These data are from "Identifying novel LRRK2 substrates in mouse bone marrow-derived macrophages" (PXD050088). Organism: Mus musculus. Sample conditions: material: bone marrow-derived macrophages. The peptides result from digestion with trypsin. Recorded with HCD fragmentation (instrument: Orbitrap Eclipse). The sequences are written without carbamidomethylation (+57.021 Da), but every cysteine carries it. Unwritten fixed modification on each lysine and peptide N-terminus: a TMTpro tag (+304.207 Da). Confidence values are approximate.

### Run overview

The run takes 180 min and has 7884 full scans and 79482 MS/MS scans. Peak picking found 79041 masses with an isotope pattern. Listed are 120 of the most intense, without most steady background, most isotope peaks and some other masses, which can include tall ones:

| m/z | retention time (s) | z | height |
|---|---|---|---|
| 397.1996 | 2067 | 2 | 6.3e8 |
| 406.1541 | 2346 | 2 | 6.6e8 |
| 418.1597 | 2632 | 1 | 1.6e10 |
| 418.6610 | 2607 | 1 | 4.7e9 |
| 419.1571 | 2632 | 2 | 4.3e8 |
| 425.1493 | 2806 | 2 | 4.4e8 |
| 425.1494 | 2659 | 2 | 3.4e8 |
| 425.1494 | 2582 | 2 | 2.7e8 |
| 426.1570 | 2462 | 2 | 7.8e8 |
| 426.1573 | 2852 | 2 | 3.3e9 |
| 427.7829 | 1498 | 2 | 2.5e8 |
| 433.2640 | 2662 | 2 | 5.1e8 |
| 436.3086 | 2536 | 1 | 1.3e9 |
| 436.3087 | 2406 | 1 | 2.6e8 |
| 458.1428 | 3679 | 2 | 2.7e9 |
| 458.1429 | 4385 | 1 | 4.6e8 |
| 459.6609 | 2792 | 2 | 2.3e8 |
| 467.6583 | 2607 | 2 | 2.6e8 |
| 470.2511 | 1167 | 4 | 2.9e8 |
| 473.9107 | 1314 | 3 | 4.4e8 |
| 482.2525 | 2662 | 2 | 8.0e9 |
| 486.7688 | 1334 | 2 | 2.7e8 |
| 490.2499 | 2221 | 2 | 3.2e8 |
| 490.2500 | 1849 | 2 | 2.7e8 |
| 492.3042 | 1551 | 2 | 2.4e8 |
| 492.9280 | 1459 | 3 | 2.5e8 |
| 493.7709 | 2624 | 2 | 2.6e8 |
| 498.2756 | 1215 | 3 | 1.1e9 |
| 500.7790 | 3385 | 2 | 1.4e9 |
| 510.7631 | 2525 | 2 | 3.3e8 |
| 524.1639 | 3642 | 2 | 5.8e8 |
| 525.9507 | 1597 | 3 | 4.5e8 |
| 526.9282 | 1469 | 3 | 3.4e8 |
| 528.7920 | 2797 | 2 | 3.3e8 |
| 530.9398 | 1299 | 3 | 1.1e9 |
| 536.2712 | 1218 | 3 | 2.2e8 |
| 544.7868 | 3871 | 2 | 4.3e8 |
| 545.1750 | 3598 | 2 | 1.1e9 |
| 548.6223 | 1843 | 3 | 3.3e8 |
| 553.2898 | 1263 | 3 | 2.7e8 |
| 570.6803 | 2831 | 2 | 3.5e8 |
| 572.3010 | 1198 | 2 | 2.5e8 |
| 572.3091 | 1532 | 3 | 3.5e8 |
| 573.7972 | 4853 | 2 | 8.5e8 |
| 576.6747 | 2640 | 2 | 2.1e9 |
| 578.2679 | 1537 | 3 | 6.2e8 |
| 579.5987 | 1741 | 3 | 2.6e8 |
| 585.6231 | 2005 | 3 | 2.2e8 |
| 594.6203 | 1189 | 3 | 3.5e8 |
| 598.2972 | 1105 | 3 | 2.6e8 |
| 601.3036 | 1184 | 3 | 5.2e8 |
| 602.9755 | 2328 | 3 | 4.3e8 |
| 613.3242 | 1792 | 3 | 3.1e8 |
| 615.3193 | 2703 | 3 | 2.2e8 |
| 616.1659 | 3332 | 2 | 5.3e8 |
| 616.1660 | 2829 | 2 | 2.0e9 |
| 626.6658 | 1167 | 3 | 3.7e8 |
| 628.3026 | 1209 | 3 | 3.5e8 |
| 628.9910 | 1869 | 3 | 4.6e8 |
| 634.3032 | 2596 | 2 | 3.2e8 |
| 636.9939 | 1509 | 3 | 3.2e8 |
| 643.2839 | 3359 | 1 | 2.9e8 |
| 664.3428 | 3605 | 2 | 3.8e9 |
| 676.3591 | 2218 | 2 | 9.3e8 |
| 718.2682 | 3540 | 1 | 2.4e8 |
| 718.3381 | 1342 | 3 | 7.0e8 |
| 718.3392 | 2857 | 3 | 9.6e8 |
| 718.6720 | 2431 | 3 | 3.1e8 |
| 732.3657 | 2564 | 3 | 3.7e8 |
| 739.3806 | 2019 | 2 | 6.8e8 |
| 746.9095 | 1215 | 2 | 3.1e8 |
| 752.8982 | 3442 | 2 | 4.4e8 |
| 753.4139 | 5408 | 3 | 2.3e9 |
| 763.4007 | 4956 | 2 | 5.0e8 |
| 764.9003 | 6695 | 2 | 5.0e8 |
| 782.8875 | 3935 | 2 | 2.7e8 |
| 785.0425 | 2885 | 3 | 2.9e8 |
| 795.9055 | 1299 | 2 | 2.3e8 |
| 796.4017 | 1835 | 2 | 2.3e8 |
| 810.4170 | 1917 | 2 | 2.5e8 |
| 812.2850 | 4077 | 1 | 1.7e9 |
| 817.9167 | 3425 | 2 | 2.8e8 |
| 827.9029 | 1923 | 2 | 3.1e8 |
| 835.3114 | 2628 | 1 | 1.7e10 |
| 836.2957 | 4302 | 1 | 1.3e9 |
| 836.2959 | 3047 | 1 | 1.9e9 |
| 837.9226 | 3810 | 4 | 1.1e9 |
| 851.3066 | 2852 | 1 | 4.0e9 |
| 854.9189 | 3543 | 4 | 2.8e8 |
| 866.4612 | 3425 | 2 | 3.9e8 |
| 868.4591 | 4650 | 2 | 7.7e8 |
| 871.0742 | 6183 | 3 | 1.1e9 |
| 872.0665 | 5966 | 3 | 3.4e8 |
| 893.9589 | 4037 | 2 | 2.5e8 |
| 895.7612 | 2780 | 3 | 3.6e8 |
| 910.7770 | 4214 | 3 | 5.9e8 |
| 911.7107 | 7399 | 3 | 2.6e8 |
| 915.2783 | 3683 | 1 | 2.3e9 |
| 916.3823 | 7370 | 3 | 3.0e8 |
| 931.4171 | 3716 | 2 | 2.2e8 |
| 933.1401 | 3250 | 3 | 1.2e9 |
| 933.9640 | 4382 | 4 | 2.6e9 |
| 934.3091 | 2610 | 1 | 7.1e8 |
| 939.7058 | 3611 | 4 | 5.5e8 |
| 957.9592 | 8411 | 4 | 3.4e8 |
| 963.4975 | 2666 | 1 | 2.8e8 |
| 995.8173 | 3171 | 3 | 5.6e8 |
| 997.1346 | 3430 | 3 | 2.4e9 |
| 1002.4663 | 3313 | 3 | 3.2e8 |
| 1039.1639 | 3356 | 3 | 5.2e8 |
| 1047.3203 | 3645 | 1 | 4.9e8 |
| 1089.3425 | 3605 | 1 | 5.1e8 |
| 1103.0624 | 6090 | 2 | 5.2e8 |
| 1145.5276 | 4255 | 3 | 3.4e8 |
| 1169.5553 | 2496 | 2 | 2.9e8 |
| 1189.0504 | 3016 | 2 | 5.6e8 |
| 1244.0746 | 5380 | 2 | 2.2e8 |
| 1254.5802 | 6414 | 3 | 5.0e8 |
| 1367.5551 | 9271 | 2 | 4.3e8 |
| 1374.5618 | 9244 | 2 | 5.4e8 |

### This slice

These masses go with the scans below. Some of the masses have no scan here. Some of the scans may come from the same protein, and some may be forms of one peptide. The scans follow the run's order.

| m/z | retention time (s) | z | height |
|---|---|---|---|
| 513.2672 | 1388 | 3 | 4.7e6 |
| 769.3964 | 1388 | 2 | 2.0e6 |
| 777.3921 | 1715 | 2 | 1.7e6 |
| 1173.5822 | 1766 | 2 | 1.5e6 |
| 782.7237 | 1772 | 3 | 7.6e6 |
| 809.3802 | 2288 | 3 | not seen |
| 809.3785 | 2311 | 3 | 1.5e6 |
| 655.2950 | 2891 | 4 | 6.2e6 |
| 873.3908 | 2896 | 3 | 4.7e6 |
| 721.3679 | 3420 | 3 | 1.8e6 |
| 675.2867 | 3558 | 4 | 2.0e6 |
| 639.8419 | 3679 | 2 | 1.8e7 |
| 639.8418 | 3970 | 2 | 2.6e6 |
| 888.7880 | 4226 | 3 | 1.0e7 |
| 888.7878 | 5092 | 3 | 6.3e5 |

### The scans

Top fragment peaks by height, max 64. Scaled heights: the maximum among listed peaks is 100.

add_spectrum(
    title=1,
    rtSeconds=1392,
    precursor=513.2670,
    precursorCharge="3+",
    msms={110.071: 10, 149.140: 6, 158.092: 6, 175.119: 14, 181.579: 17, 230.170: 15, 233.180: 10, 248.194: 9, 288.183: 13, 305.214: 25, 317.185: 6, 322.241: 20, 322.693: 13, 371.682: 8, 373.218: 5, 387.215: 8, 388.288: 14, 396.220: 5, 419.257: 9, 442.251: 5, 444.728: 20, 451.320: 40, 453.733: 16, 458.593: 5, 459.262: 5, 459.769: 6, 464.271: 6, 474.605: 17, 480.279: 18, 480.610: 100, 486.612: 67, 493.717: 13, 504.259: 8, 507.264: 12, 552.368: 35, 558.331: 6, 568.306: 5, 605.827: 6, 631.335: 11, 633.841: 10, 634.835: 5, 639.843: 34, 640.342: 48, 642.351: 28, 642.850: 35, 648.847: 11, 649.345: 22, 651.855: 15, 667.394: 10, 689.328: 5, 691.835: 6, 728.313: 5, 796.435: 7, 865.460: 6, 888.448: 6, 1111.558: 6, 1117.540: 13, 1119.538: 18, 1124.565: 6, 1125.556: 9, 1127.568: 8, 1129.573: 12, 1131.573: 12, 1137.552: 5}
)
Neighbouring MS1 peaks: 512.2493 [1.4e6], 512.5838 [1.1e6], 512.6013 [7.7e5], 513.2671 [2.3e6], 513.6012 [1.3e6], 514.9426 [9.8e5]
Ranked matches:
1. NRS(+79.97)EDTK (prob. 99%)
Ion assignments: 451.320: y1+ +K, 552.368: y2+ +T, 667.394: y3+ +D, 796.435: y4+ +E, 1119.538: y6+ +RS(+79.97), 419.257: b1+ +N, 288.183: b2++ +R, 371.682: b3++ +S(+79.97), 493.717: b5++ +ED, 865.460: y5-H3PO4+, 558.331: b2-NH3+, 322.693: b3-H3PO4++, 387.215: b4-H3PO4++, 888.448: b5-H3PO4+, 444.728: b5-H3PO4++, 480.610: precursor-H3PO4+++, 507.264: precursor-H2O+++, 305.214: tag ion

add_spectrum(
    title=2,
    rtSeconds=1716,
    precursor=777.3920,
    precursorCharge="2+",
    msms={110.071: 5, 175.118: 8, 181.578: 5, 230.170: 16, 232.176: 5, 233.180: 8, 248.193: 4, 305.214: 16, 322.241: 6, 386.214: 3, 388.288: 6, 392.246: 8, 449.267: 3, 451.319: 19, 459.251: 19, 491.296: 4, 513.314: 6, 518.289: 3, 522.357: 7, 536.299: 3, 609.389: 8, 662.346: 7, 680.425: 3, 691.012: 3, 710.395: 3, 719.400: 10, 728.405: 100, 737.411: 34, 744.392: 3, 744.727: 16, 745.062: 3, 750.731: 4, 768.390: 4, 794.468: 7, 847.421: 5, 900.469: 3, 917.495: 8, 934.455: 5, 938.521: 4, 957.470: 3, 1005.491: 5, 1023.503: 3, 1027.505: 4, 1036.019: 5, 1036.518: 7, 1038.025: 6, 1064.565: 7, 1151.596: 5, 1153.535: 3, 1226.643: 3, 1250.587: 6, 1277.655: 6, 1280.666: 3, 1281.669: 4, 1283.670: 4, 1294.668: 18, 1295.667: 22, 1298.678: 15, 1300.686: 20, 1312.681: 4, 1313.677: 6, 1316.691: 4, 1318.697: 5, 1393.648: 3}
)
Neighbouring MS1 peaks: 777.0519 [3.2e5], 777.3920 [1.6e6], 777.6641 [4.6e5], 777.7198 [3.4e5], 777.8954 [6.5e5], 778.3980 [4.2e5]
Ranked matches:
1. SGSGS(+79.97)GGASAK (prob. 60%)
2. SGS(+79.97)GSGGASAK (prob. 40%)
Ion assignments for the leading candidate: 451.319: y1+ +K, 522.357: y2+ +A, 609.389: y3+ +S, 680.425: y4+ +A, 794.468: y6+ +GG, 392.246: b1+ +S, 449.267: b2+ +G, 536.299: b3+ +S, 1064.565: y10-H3PO4+, 518.289: b3-H2O+, 662.346: b5-H3PO4+, 847.421: b8-H3PO4+, 934.455: b9-H3PO4+, 1005.491: b10-H3PO4+, 728.405: precursor-H3PO4++, 768.390: precursor-H2O++, 305.214: tag ion

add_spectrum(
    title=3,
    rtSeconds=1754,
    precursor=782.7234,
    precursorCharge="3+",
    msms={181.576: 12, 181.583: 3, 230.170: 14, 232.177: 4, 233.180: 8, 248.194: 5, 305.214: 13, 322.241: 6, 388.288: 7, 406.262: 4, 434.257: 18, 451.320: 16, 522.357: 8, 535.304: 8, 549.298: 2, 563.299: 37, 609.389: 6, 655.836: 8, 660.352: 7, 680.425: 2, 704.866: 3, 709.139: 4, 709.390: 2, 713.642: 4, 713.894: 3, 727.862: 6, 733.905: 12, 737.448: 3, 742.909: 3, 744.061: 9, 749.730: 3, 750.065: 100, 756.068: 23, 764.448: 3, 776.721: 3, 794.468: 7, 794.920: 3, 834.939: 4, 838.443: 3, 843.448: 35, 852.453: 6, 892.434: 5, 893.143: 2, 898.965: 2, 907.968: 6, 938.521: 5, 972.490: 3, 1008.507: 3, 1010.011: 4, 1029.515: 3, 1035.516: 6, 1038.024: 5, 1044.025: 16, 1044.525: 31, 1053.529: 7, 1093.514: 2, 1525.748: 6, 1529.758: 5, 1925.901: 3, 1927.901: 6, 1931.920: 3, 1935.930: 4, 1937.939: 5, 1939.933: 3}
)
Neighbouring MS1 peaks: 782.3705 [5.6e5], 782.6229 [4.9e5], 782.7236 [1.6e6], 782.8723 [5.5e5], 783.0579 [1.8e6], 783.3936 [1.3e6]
Ranked matches:
1. EEPPPSRSGS(+79.97)GSGGASAK (prob. 55%)
2. EEPPPSRS(+79.97)GSGSGGASAK (prob. 40%)
Ion assignments for the leading candidate: 451.320: y1+ +K, 522.357: y2+ +A, 609.389: y3+ +S, 680.425: y4+ +A, 737.448: y5+ +G, 794.468: y6+ +G, 938.521: y8+ +GS, 892.434: y16++, 434.257: b1+ +E, 563.299: b2+ +E, 660.352: b3+ +P, 549.298: b7++, 794.920: y15-H3PO4++, 843.448: y16-H3PO4++, 907.968: y17-H3PO4++, 655.836: b10-H3PO4++, 727.862: b12-H3PO4++, 406.262: a1+, 535.304: a2+, 750.065: precursor-H3PO4+++, 776.721: precursor-H2O+++, 305.214: tag ion

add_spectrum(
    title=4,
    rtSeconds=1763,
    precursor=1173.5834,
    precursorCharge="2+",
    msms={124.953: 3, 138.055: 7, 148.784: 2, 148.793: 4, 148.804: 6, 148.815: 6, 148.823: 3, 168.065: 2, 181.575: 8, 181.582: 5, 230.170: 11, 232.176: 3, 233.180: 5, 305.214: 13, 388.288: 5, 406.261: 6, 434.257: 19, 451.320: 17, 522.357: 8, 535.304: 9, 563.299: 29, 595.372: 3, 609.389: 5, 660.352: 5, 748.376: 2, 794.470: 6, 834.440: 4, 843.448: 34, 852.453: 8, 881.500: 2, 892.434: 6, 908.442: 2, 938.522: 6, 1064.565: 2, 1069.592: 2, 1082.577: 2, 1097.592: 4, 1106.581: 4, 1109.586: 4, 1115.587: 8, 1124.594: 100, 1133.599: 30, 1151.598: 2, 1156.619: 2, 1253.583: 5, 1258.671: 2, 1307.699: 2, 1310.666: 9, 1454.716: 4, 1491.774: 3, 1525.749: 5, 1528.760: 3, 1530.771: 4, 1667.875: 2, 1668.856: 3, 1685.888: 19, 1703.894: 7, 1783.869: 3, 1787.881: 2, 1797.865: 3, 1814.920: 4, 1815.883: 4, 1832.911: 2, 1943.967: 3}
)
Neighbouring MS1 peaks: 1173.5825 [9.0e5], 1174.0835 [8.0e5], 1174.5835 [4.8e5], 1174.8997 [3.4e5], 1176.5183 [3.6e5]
Ranked matches:
1. EEPPPSRS(+79.97)GSGSGGASAK (prob. 70%)
2. EEPPPSRSGS(+79.97)GSGGASAK (prob. 25%)
Ion assignments for the leading candidate: 451.320: y1+ +K, 522.357: y2+ +A, 609.389: y3+ +S, 794.470: y6+ +GGA, 881.500: y7+ +S, 938.522: y8+ +G, 1082.577: y10+ +GS, 1783.869: y16+, 892.434: y16++, 434.257: b1+ +E, 563.299: b2+ +E, 660.352: b3+ +P, 1097.592: b7+, 1064.565: y10-H2O+, 1151.598: y11-H3PO4+, 1307.699: y12-H3PO4+, 1491.774: y14-H3PO4+, 1685.888: y16-H3PO4+, 843.448: y16-H3PO4++, 1814.920: y17-H3PO4+, 1310.666: b10-H3PO4+, 1454.716: b12-H3PO4+, 1797.865: b17-H3PO4+, 406.261: a1+, 535.304: a2+, 1069.592: a7+, 1124.594: precursor-H3PO4++, 305.214: tag ion

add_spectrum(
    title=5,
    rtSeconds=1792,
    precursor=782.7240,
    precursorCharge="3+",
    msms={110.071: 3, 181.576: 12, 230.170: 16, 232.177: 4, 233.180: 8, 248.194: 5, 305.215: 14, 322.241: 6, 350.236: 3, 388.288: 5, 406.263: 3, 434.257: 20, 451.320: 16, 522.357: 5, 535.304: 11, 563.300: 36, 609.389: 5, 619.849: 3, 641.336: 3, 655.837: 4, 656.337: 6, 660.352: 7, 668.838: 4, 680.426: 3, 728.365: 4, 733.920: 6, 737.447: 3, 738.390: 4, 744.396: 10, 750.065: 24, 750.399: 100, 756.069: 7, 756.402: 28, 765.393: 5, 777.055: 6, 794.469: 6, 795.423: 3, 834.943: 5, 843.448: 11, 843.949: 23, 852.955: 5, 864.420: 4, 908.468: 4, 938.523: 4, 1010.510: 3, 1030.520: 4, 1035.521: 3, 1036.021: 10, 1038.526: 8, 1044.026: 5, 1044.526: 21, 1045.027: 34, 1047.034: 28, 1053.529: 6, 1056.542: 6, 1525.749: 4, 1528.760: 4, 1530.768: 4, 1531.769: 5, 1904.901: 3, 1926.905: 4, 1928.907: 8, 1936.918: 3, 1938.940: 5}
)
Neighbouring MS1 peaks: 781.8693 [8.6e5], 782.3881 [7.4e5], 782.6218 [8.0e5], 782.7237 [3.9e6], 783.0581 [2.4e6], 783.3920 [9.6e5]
Ranked matches:
1. EEPPPSRSGS(+79.97)GSGGASAK (prob. 40%)
2. EEPPPSRS(+79.97)GSGSGGASAK (prob. 30%)
3. EEPPPS(+79.97)RSGSGSGGASAK (prob. 30%)
Ion assignments for the leading candidate: 451.320: y1+ +K, 522.357: y2+ +A, 609.389: y3+ +S, 680.426: y4+ +A, 737.447: y5+ +G, 794.469: y6+ +G, 938.523: y8+ +GS, 434.257: b1+ +E, 563.300: b2+ +E, 660.352: b3+ +P, 843.448: y16-H3PO4++, 655.837: b10-H3PO4++, 406.263: a1+, 535.304: a2+, 750.065: precursor-H3PO4+++, 777.055: precursor-NH3+++, 305.215: tag ion

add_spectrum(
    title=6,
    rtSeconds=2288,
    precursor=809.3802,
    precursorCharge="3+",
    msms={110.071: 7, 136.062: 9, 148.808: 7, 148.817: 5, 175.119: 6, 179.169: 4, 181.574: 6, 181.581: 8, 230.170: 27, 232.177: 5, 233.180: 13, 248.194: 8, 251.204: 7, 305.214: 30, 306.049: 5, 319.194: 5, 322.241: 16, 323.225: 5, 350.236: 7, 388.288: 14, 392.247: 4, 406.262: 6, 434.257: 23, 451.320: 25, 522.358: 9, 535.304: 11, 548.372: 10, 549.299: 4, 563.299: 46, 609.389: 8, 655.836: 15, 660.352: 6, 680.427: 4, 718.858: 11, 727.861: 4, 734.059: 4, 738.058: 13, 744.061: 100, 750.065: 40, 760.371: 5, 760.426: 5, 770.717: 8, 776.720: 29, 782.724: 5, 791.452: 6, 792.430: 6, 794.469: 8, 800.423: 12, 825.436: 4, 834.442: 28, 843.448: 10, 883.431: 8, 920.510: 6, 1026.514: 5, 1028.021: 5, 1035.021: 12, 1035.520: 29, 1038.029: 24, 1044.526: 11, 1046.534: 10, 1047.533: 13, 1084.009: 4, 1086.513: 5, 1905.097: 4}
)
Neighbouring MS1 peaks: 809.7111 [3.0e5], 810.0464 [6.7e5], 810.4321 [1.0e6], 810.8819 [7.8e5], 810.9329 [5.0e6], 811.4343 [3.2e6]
Ranked matches:
1. EEPPPSRSGS(+79.97)GS(+79.97)GGASAK (prob. 70%)
2. EEPPPSRS(+79.97)GSGS(+79.97)GGASAK (prob. 25%)
Ion assignments for the leading candidate: 451.320: y1+ +K, 522.358: y2+ +A, 609.389: y3+ +S, 680.427: y4+ +A, 794.469: y6+ +GG, 434.257: b1+ +E, 563.299: b2+ +E, 660.352: b3+ +P, 549.299: b7++, 920.510: y8-H3PO4+, 883.431: y16-H3PO4++, 655.836: b10-H3PO4++, 406.262: a1+, 535.304: a2+, 776.720: precursor-H3PO4+++, 305.214: tag ion

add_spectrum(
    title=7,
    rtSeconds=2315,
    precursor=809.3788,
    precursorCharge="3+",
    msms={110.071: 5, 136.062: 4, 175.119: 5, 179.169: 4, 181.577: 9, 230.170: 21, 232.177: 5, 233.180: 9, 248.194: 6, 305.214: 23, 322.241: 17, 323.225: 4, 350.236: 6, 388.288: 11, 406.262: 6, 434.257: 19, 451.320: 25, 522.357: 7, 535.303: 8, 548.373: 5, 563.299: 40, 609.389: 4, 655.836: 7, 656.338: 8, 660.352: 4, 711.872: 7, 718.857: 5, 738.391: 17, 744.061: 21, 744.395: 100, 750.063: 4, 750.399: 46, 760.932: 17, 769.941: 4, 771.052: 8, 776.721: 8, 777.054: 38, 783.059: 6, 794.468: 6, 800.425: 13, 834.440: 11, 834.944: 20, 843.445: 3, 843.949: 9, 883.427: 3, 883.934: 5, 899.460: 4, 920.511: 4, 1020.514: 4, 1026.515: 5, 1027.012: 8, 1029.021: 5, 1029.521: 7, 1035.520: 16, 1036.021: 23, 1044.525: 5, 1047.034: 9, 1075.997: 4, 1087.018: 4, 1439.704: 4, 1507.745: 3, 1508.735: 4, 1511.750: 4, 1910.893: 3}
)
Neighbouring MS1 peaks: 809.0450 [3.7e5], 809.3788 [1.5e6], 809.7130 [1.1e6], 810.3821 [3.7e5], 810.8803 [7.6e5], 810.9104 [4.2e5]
Ranked matches:
1. EEPPPSRSGS(+79.97)GS(+79.97)GGASAK (prob. 30%)
2. EEPPPS(+79.97)RSGSGS(+79.97)GGASAK (prob. 30%)
3. EEPPPSRS(+79.97)GSGS(+79.97)GGASAK (prob. 25%)
4. something unlisted (prob. 15%)
Ion assignments for the leading candidate: 451.320: y1+ +K, 522.357: y2+ +A, 609.389: y3+ +S, 794.468: y6+ +GGA, 434.257: b1+ +E, 563.299: b2+ +E, 660.352: b3+ +P, 920.511: y8-H3PO4+, 883.427: y16-H3PO4++, 655.836: b10-H3PO4++, 406.262: a1+, 535.303: a2+, 776.721: precursor-H3PO4+++, 305.214: tag ion, 656.338: b10-H3PO4++ iso1, 883.934: y16-H3PO4++ iso1

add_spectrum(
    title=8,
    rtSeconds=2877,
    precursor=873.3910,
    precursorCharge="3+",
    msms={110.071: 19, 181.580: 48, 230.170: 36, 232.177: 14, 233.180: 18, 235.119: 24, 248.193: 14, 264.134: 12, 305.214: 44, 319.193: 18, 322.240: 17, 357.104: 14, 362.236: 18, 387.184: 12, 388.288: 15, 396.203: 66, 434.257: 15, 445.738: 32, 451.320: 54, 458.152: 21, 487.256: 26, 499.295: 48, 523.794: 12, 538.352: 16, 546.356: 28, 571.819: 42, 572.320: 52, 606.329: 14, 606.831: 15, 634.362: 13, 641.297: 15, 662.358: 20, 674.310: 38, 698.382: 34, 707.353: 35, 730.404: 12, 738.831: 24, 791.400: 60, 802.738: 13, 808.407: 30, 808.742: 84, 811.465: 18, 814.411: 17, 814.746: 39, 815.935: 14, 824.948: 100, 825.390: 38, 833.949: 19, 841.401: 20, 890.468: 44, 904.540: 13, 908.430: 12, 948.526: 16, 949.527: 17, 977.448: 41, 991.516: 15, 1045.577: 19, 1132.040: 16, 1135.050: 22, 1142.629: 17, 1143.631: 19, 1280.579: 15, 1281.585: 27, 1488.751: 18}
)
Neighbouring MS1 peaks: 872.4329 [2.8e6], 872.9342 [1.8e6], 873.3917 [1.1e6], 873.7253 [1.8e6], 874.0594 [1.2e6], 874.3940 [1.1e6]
Ranked matches:
1. GTEDGSGS(+79.97)PHS(+79.97)PPHLCSK (prob. 95%)
Ion assignments: 451.320: y1+ +K, 538.352: y2+ +S, 698.382: y3+ +C, 811.465: y4+ +L, 948.526: y5+ +H, 1045.577: y6+ +P, 1142.629: y7+ +P, 571.819: y7++, 362.236: b1+ +G, 707.353: b4+ +TED, 908.430: b7+ +GSG, 606.329: y8-H3PO4++, 977.448: b8-H3PO4+, 110.071: imm(H), 305.214: tag ion, 572.320: y7++ iso1, 606.831: y8-H3PO4++ iso1, 949.527: y5+ iso1, 1143.631: y7+ iso1

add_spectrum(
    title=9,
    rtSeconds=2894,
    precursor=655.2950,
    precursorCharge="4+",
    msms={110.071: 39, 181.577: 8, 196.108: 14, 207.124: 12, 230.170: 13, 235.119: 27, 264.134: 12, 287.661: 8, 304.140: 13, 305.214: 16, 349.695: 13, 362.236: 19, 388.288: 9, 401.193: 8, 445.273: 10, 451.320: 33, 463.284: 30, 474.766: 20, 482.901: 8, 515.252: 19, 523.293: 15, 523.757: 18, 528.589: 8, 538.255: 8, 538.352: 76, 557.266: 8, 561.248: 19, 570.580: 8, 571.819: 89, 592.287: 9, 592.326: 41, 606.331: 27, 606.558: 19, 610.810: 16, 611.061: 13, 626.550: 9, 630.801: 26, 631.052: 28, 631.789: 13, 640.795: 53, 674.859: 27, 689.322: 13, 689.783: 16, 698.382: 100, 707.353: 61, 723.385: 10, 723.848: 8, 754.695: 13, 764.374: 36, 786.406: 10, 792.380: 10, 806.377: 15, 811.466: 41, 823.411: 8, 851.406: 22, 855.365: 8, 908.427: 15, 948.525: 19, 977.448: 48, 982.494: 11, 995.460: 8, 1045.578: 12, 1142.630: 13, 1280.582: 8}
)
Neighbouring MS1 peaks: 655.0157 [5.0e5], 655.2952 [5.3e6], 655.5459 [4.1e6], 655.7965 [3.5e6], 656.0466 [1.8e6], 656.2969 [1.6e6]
The same neutral mass as scan 8, at another charge and at about the same time. The peaks in common include scan 8's y1+, y2+, y3+, y4+, y5+, y6+, y7+ and y7++.
Ranked matches:
1. GTEDGSGS(+79.97)PHS(+79.97)PPHLCSK (prob. 99%)
Ion assignments: 451.320: y1+ +K, 538.352: y2+ +S, 698.382: y3+ +C, 349.695: y3++, 811.466: y4+ +L, 948.525: y5+ +H, 474.766: y5++, 1045.578: y6+ +P, 523.293: y6++, 1142.630: y7+ +P, 571.819: y7++, 723.848: y9++ +HS(+79.97), 482.901: y9+++, 515.252: y10+++ +P, 362.236: b1+ +G, 463.284: b2+ +T, 592.326: b3+ +E, 707.353: b4+ +D, 764.374: b5+ +G, 851.406: b6+ +S, 908.427: b7+ +G, 606.331: y8-H3PO4++, 674.859: y9-H3PO4++, 723.385: y10-H3PO4++, 445.273: b2-H2O+, 977.448: b8-H3PO4+, 689.783: b11-H3PO4++, 855.365: b14-H3PO4++, 823.411: a6+, 630.801: precursor-H3PO4++++, 207.124: internal PH-CO, 235.119: internal PH, 110.071: imm(H), 305.214: tag ion, 631.052: precursor-H3PO4++++ iso1

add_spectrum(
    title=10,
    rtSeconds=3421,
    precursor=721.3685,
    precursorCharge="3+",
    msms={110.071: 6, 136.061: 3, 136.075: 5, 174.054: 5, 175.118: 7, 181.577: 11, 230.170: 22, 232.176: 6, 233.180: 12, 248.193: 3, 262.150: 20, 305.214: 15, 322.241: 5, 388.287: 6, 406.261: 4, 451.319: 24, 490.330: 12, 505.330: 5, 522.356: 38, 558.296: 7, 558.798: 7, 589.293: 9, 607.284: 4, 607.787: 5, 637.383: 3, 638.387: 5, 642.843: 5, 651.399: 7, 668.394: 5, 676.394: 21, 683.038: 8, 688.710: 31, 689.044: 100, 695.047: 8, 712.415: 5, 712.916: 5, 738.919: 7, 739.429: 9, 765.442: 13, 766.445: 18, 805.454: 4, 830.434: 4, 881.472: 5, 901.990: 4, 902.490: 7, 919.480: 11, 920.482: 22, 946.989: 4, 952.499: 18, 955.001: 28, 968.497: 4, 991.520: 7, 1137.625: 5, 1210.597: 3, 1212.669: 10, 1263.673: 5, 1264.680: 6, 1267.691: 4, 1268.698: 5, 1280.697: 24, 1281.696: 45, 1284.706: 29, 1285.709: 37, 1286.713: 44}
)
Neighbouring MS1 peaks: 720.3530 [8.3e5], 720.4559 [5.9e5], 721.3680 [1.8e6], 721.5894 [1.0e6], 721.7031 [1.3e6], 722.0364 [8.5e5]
Ranked matches:
1. TVYAVVS(+79.97)RNAQPTESR (prob. 80%)
2. TVYAVVSRNAQPT(+79.97)ESR (prob. 10%)
Ion assignments for the leading candidate: 175.118: y1+ +R, 262.150: y2+ +S, 589.293: y5+ +PTE, 406.261: b1+ +T, 505.330: b2+ +V, 668.394: b3+ +Y, 739.429: b4+ +A, 901.990: b14-H3PO4++, 688.710: precursor-H3PO4+++, 136.075: imm(Y), 305.214: tag ion, 902.490: b14-H3PO4++ iso1

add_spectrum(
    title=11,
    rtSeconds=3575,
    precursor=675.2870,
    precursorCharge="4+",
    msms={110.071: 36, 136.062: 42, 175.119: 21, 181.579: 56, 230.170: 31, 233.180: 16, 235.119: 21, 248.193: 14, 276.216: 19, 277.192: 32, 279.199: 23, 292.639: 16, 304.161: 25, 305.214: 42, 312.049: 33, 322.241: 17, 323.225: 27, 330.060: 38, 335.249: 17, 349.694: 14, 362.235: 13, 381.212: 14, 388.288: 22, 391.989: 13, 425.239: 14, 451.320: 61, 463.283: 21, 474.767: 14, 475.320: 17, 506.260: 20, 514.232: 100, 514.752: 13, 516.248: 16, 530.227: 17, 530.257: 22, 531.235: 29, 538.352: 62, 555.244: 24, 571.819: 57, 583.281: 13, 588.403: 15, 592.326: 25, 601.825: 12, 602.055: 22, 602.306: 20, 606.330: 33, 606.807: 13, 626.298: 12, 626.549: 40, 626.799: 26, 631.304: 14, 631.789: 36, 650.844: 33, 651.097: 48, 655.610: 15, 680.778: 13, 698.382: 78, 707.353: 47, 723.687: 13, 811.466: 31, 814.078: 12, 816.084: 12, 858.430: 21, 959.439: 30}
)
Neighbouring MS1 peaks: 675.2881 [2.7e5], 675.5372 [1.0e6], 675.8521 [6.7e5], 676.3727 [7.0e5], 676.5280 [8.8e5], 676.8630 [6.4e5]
Compared with scan 8, this peptide measures about 79.97 Da heavier. The peaks in common include that scan's b1+, b4+, y1+, y2+, y3+, y4+ and y7++.
Ranked matches:
1. GTEDGS(+79.97)GS(+79.97)PHS(+79.97)PPHLCSK (prob. 95%)
Ion assignments: 451.320: y1+ +K, 538.352: y2+ +S, 698.382: y3+ +C, 349.694: y3++, 811.466: y4+ +L, 474.767: y5++ +H, 571.819: y7++ +PP, 362.235: b1+ +G, 463.283: b2+ +T, 592.326: b3+ +E, 707.353: b4+ +D, 606.330: y8-H3PO4++, 110.071: imm(H), 305.214: tag ion

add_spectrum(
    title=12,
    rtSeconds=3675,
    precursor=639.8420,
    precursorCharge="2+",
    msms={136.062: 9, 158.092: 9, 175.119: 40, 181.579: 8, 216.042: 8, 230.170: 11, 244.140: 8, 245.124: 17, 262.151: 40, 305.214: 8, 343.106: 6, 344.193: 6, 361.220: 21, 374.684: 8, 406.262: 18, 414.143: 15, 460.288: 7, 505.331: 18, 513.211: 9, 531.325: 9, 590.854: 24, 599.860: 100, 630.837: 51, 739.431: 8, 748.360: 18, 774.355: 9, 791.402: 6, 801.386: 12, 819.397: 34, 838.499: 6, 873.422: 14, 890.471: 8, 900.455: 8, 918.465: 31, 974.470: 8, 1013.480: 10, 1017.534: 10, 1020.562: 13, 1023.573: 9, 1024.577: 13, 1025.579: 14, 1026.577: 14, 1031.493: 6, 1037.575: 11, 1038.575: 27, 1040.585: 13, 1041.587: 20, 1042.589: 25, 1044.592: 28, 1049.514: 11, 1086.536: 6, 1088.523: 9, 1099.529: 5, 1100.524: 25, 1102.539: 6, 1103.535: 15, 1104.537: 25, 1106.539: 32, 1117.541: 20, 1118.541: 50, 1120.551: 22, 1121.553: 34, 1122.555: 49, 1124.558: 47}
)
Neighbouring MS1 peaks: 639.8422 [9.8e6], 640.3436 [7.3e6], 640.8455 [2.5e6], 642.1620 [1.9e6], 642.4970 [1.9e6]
Ranked matches:
1. TVY(+79.97)AVVSR (prob. 99%)
Ion assignments: 175.119: y1+ +R, 262.151: y2+ +S, 361.220: y3+ +V, 460.288: y4+ +V, 531.325: y5+ +A, 774.355: y6+ +Y(+79.97), 873.422: y7+ +V, 406.262: b1+ +T, 505.331: b2+ +V, 748.360: b3+ +Y(+79.97), 819.397: b4+ +A, 918.465: b5+ +V, 1017.534: b6+ +V, 158.092: y1-NH3+, 244.140: y2-H2O+, 245.124: y2-NH3+, 344.193: y3-NH3+, 801.386: b4-H2O+, 900.455: b5-H2O+, 791.402: a4+, 890.471: a5+, 590.854: precursor-H3PO4++, 630.837: precursor-H2O++, 414.143: internal VY(+79.97)A, 513.211: internal VY(+79.97)AV, 216.042: imm(Y(ph)), 305.214: tag ion

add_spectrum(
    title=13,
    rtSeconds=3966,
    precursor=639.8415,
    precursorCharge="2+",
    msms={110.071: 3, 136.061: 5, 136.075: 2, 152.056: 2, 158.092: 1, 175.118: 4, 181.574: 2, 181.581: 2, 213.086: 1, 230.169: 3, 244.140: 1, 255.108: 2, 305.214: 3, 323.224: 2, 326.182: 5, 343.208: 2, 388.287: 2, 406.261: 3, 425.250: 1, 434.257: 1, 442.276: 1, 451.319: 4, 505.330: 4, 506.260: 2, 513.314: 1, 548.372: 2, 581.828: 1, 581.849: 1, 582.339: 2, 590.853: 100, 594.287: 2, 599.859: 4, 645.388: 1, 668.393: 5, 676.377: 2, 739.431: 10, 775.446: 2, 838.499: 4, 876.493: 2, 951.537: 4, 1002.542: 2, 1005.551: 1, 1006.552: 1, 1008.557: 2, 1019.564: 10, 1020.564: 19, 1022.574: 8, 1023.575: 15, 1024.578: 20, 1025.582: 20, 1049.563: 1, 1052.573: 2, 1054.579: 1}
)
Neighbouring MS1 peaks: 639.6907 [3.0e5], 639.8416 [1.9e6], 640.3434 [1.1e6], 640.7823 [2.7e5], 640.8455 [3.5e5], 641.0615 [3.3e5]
The same precursor as scan 12, but 5 min later. A modification may sit on another residue here, which would move the fragments between the two sites. Recurring here: that scan's b1+, b2+ and y1+.
Ranked matches:
1. TVYAVVS(+79.97)R (prob. 99%)
Ion assignments: 175.118: y1+ +R, 406.261: b1+ +T, 505.330: b2+ +V, 668.393: b3+ +Y, 739.431: b4+ +A, 838.499: b5+ +V, 158.092: y1-NH3+, 244.140: y2-H3PO4+, 343.208: y3-H3PO4+, 442.276: y4-H3PO4+, 513.314: y5-H3PO4+, 676.377: y6-H3PO4+, 775.446: y7-H3PO4+, 590.853: precursor-H3PO4++, 136.075: imm(Y), 305.214: tag ion

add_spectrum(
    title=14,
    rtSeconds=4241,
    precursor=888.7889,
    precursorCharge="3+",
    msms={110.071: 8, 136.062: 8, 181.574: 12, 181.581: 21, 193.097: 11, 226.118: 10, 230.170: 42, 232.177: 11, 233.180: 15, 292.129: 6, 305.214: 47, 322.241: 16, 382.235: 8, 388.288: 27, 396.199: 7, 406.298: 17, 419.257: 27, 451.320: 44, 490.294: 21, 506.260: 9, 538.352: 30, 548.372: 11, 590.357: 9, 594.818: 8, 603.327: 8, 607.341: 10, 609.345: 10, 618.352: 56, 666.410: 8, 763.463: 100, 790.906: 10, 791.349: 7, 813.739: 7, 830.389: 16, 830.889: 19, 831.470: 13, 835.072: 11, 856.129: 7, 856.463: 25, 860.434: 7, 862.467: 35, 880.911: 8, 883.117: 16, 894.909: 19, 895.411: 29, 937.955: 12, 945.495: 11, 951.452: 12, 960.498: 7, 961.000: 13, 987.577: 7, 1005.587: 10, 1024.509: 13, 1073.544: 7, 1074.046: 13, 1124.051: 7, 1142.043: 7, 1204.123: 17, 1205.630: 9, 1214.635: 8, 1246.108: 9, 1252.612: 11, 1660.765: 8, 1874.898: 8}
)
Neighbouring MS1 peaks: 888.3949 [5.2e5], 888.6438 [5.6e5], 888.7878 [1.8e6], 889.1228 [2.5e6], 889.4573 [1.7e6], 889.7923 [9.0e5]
Ranked matches:
1. NAQPTESRIY(+79.97)DEIPQSK (prob. 98%)
Ion assignments: 451.320: y1+ +K, 538.352: y2+ +S, 666.410: y3+ +Q, 763.463: y4+ +P, 382.235: y4++, 1005.587: y6+ +EI, 860.434: y11++, 419.257: b1+ +N, 490.294: b2+ +A, 618.352: b3+ +Q, 945.495: b6+ +PTE, 594.818: b8++ +SR, 830.389: b11++ +IY(+79.97)D, 894.909: b12++ +E, 951.452: b13++ +I, 987.577: y6-H2O+, 590.357: a3+, 856.129: precursor-H3PO4+++, 883.117: precursor-NH3+++, 226.118: internal QP, 305.214: tag ion, 830.889: b11++ iso1, 895.411: b12++ iso1

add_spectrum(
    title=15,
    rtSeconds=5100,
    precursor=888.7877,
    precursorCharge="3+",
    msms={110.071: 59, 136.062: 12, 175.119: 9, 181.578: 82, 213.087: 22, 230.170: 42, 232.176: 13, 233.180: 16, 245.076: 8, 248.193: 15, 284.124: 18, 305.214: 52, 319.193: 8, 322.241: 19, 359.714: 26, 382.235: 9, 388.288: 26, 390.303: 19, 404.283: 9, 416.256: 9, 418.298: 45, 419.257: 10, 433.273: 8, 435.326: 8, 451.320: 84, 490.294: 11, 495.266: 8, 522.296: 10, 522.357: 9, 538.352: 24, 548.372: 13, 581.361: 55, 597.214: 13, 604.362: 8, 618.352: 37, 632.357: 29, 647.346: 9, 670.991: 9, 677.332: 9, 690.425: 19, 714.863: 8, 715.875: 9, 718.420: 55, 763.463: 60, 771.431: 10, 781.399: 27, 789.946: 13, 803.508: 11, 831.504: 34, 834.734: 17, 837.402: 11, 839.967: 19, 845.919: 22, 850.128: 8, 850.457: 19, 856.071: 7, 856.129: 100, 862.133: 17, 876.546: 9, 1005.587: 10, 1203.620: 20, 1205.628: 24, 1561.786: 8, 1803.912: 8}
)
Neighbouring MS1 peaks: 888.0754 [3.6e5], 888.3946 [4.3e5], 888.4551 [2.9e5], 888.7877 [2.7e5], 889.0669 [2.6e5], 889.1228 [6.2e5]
Same precursor as scan 14, but 14 min later. A modification may sit on another residue here, which would move the fragments between the two sites. The peaks in common include scan 14's b1+, b2+, b3+, y1+, y2+, y4+, y4++ and y6+.
Ranked matches:
1. NAQPT(+79.97)ESRIYDEIPQSK (prob. 55%)
2. NAQPTES(+79.97)RIYDEIPQSK (prob. 45%)
Ion assignments for the leading candidate: 451.320: y1+ +K, 538.352: y2+ +S, 763.463: y4+ +PQ, 382.235: y4++, 876.546: y5+ +I, 1005.587: y6+ +E, 419.257: b1+ +N, 490.294: b2+ +A, 618.352: b3+ +Q, 1561.786: b11-H3PO4+, 781.399: b11-H3PO4++, 845.919: b12-H3PO4++, 1803.912: b13-H3PO4+, 856.129: precursor-H3PO4+++, 305.214: tag ion

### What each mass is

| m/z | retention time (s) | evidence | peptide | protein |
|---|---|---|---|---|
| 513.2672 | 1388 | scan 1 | NRS(+79.97)EDTK | Wnk1 |
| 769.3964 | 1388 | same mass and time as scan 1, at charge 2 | NRS(+79.97)EDTK | Wnk1 |
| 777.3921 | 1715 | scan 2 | SGSGS(+79.97)GGASAK (site uncertain) | Wnk1 |
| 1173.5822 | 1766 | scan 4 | EEPPPSRS(+79.97)GSGSGGASAK (site uncertain) | Wnk1 |
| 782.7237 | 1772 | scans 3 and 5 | EEPPPSRSGS(+79.97)GSGGASAK (site uncertain) | Wnk1 |
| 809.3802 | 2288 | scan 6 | EEPPPSRSGS(+79.97)GS(+79.97)GGASAK (site uncertain) | Wnk1 |
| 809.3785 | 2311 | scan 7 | EEPPPSRSGS(+79.97)GS(+79.97)GGASAK (site uncertain) | Wnk1 |
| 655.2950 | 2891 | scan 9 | GTEDGSGS(+79.97)PHS(+79.97)PPHLCSK | Wnk1 |
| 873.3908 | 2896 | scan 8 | GTEDGSGS(+79.97)PHS(+79.97)PPHLCSK | Wnk1 |
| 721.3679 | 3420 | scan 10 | TVYAVVS(+79.97)RNAQPTESR (site uncertain) | Cd84 |
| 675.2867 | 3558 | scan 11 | GTEDGS(+79.97)GS(+79.97)PHS(+79.97)PPHLCSK | Wnk1 |
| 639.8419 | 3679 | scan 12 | TVY(+79.97)AVVSR | Cd84 |
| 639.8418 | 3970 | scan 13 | TVYAVVS(+79.97)R | Cd84 |
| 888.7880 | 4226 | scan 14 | NAQPTESRIY(+79.97)DEIPQSK | Cd84 |
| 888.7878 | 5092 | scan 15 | NAQPT(+79.97)ESRIYDEIPQSK (site uncertain) | Cd84 |

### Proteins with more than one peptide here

- Scans 1, 2, 3, 4, 5, 6, 7, 8, 9 and 11: 4 peptides of Serine/threonine-protein kinase WNK1 (Wnk1, P83741). These scans cover residues 174-191, 1870-1876 and 2017-2034 of its 2377 residues.
- Scans 10, 12, 13, 14 and 15: 3 peptides of SLAM family member 5 (Cd84, Q18PI6). These scans cover residues 263-287 of its 329 residues.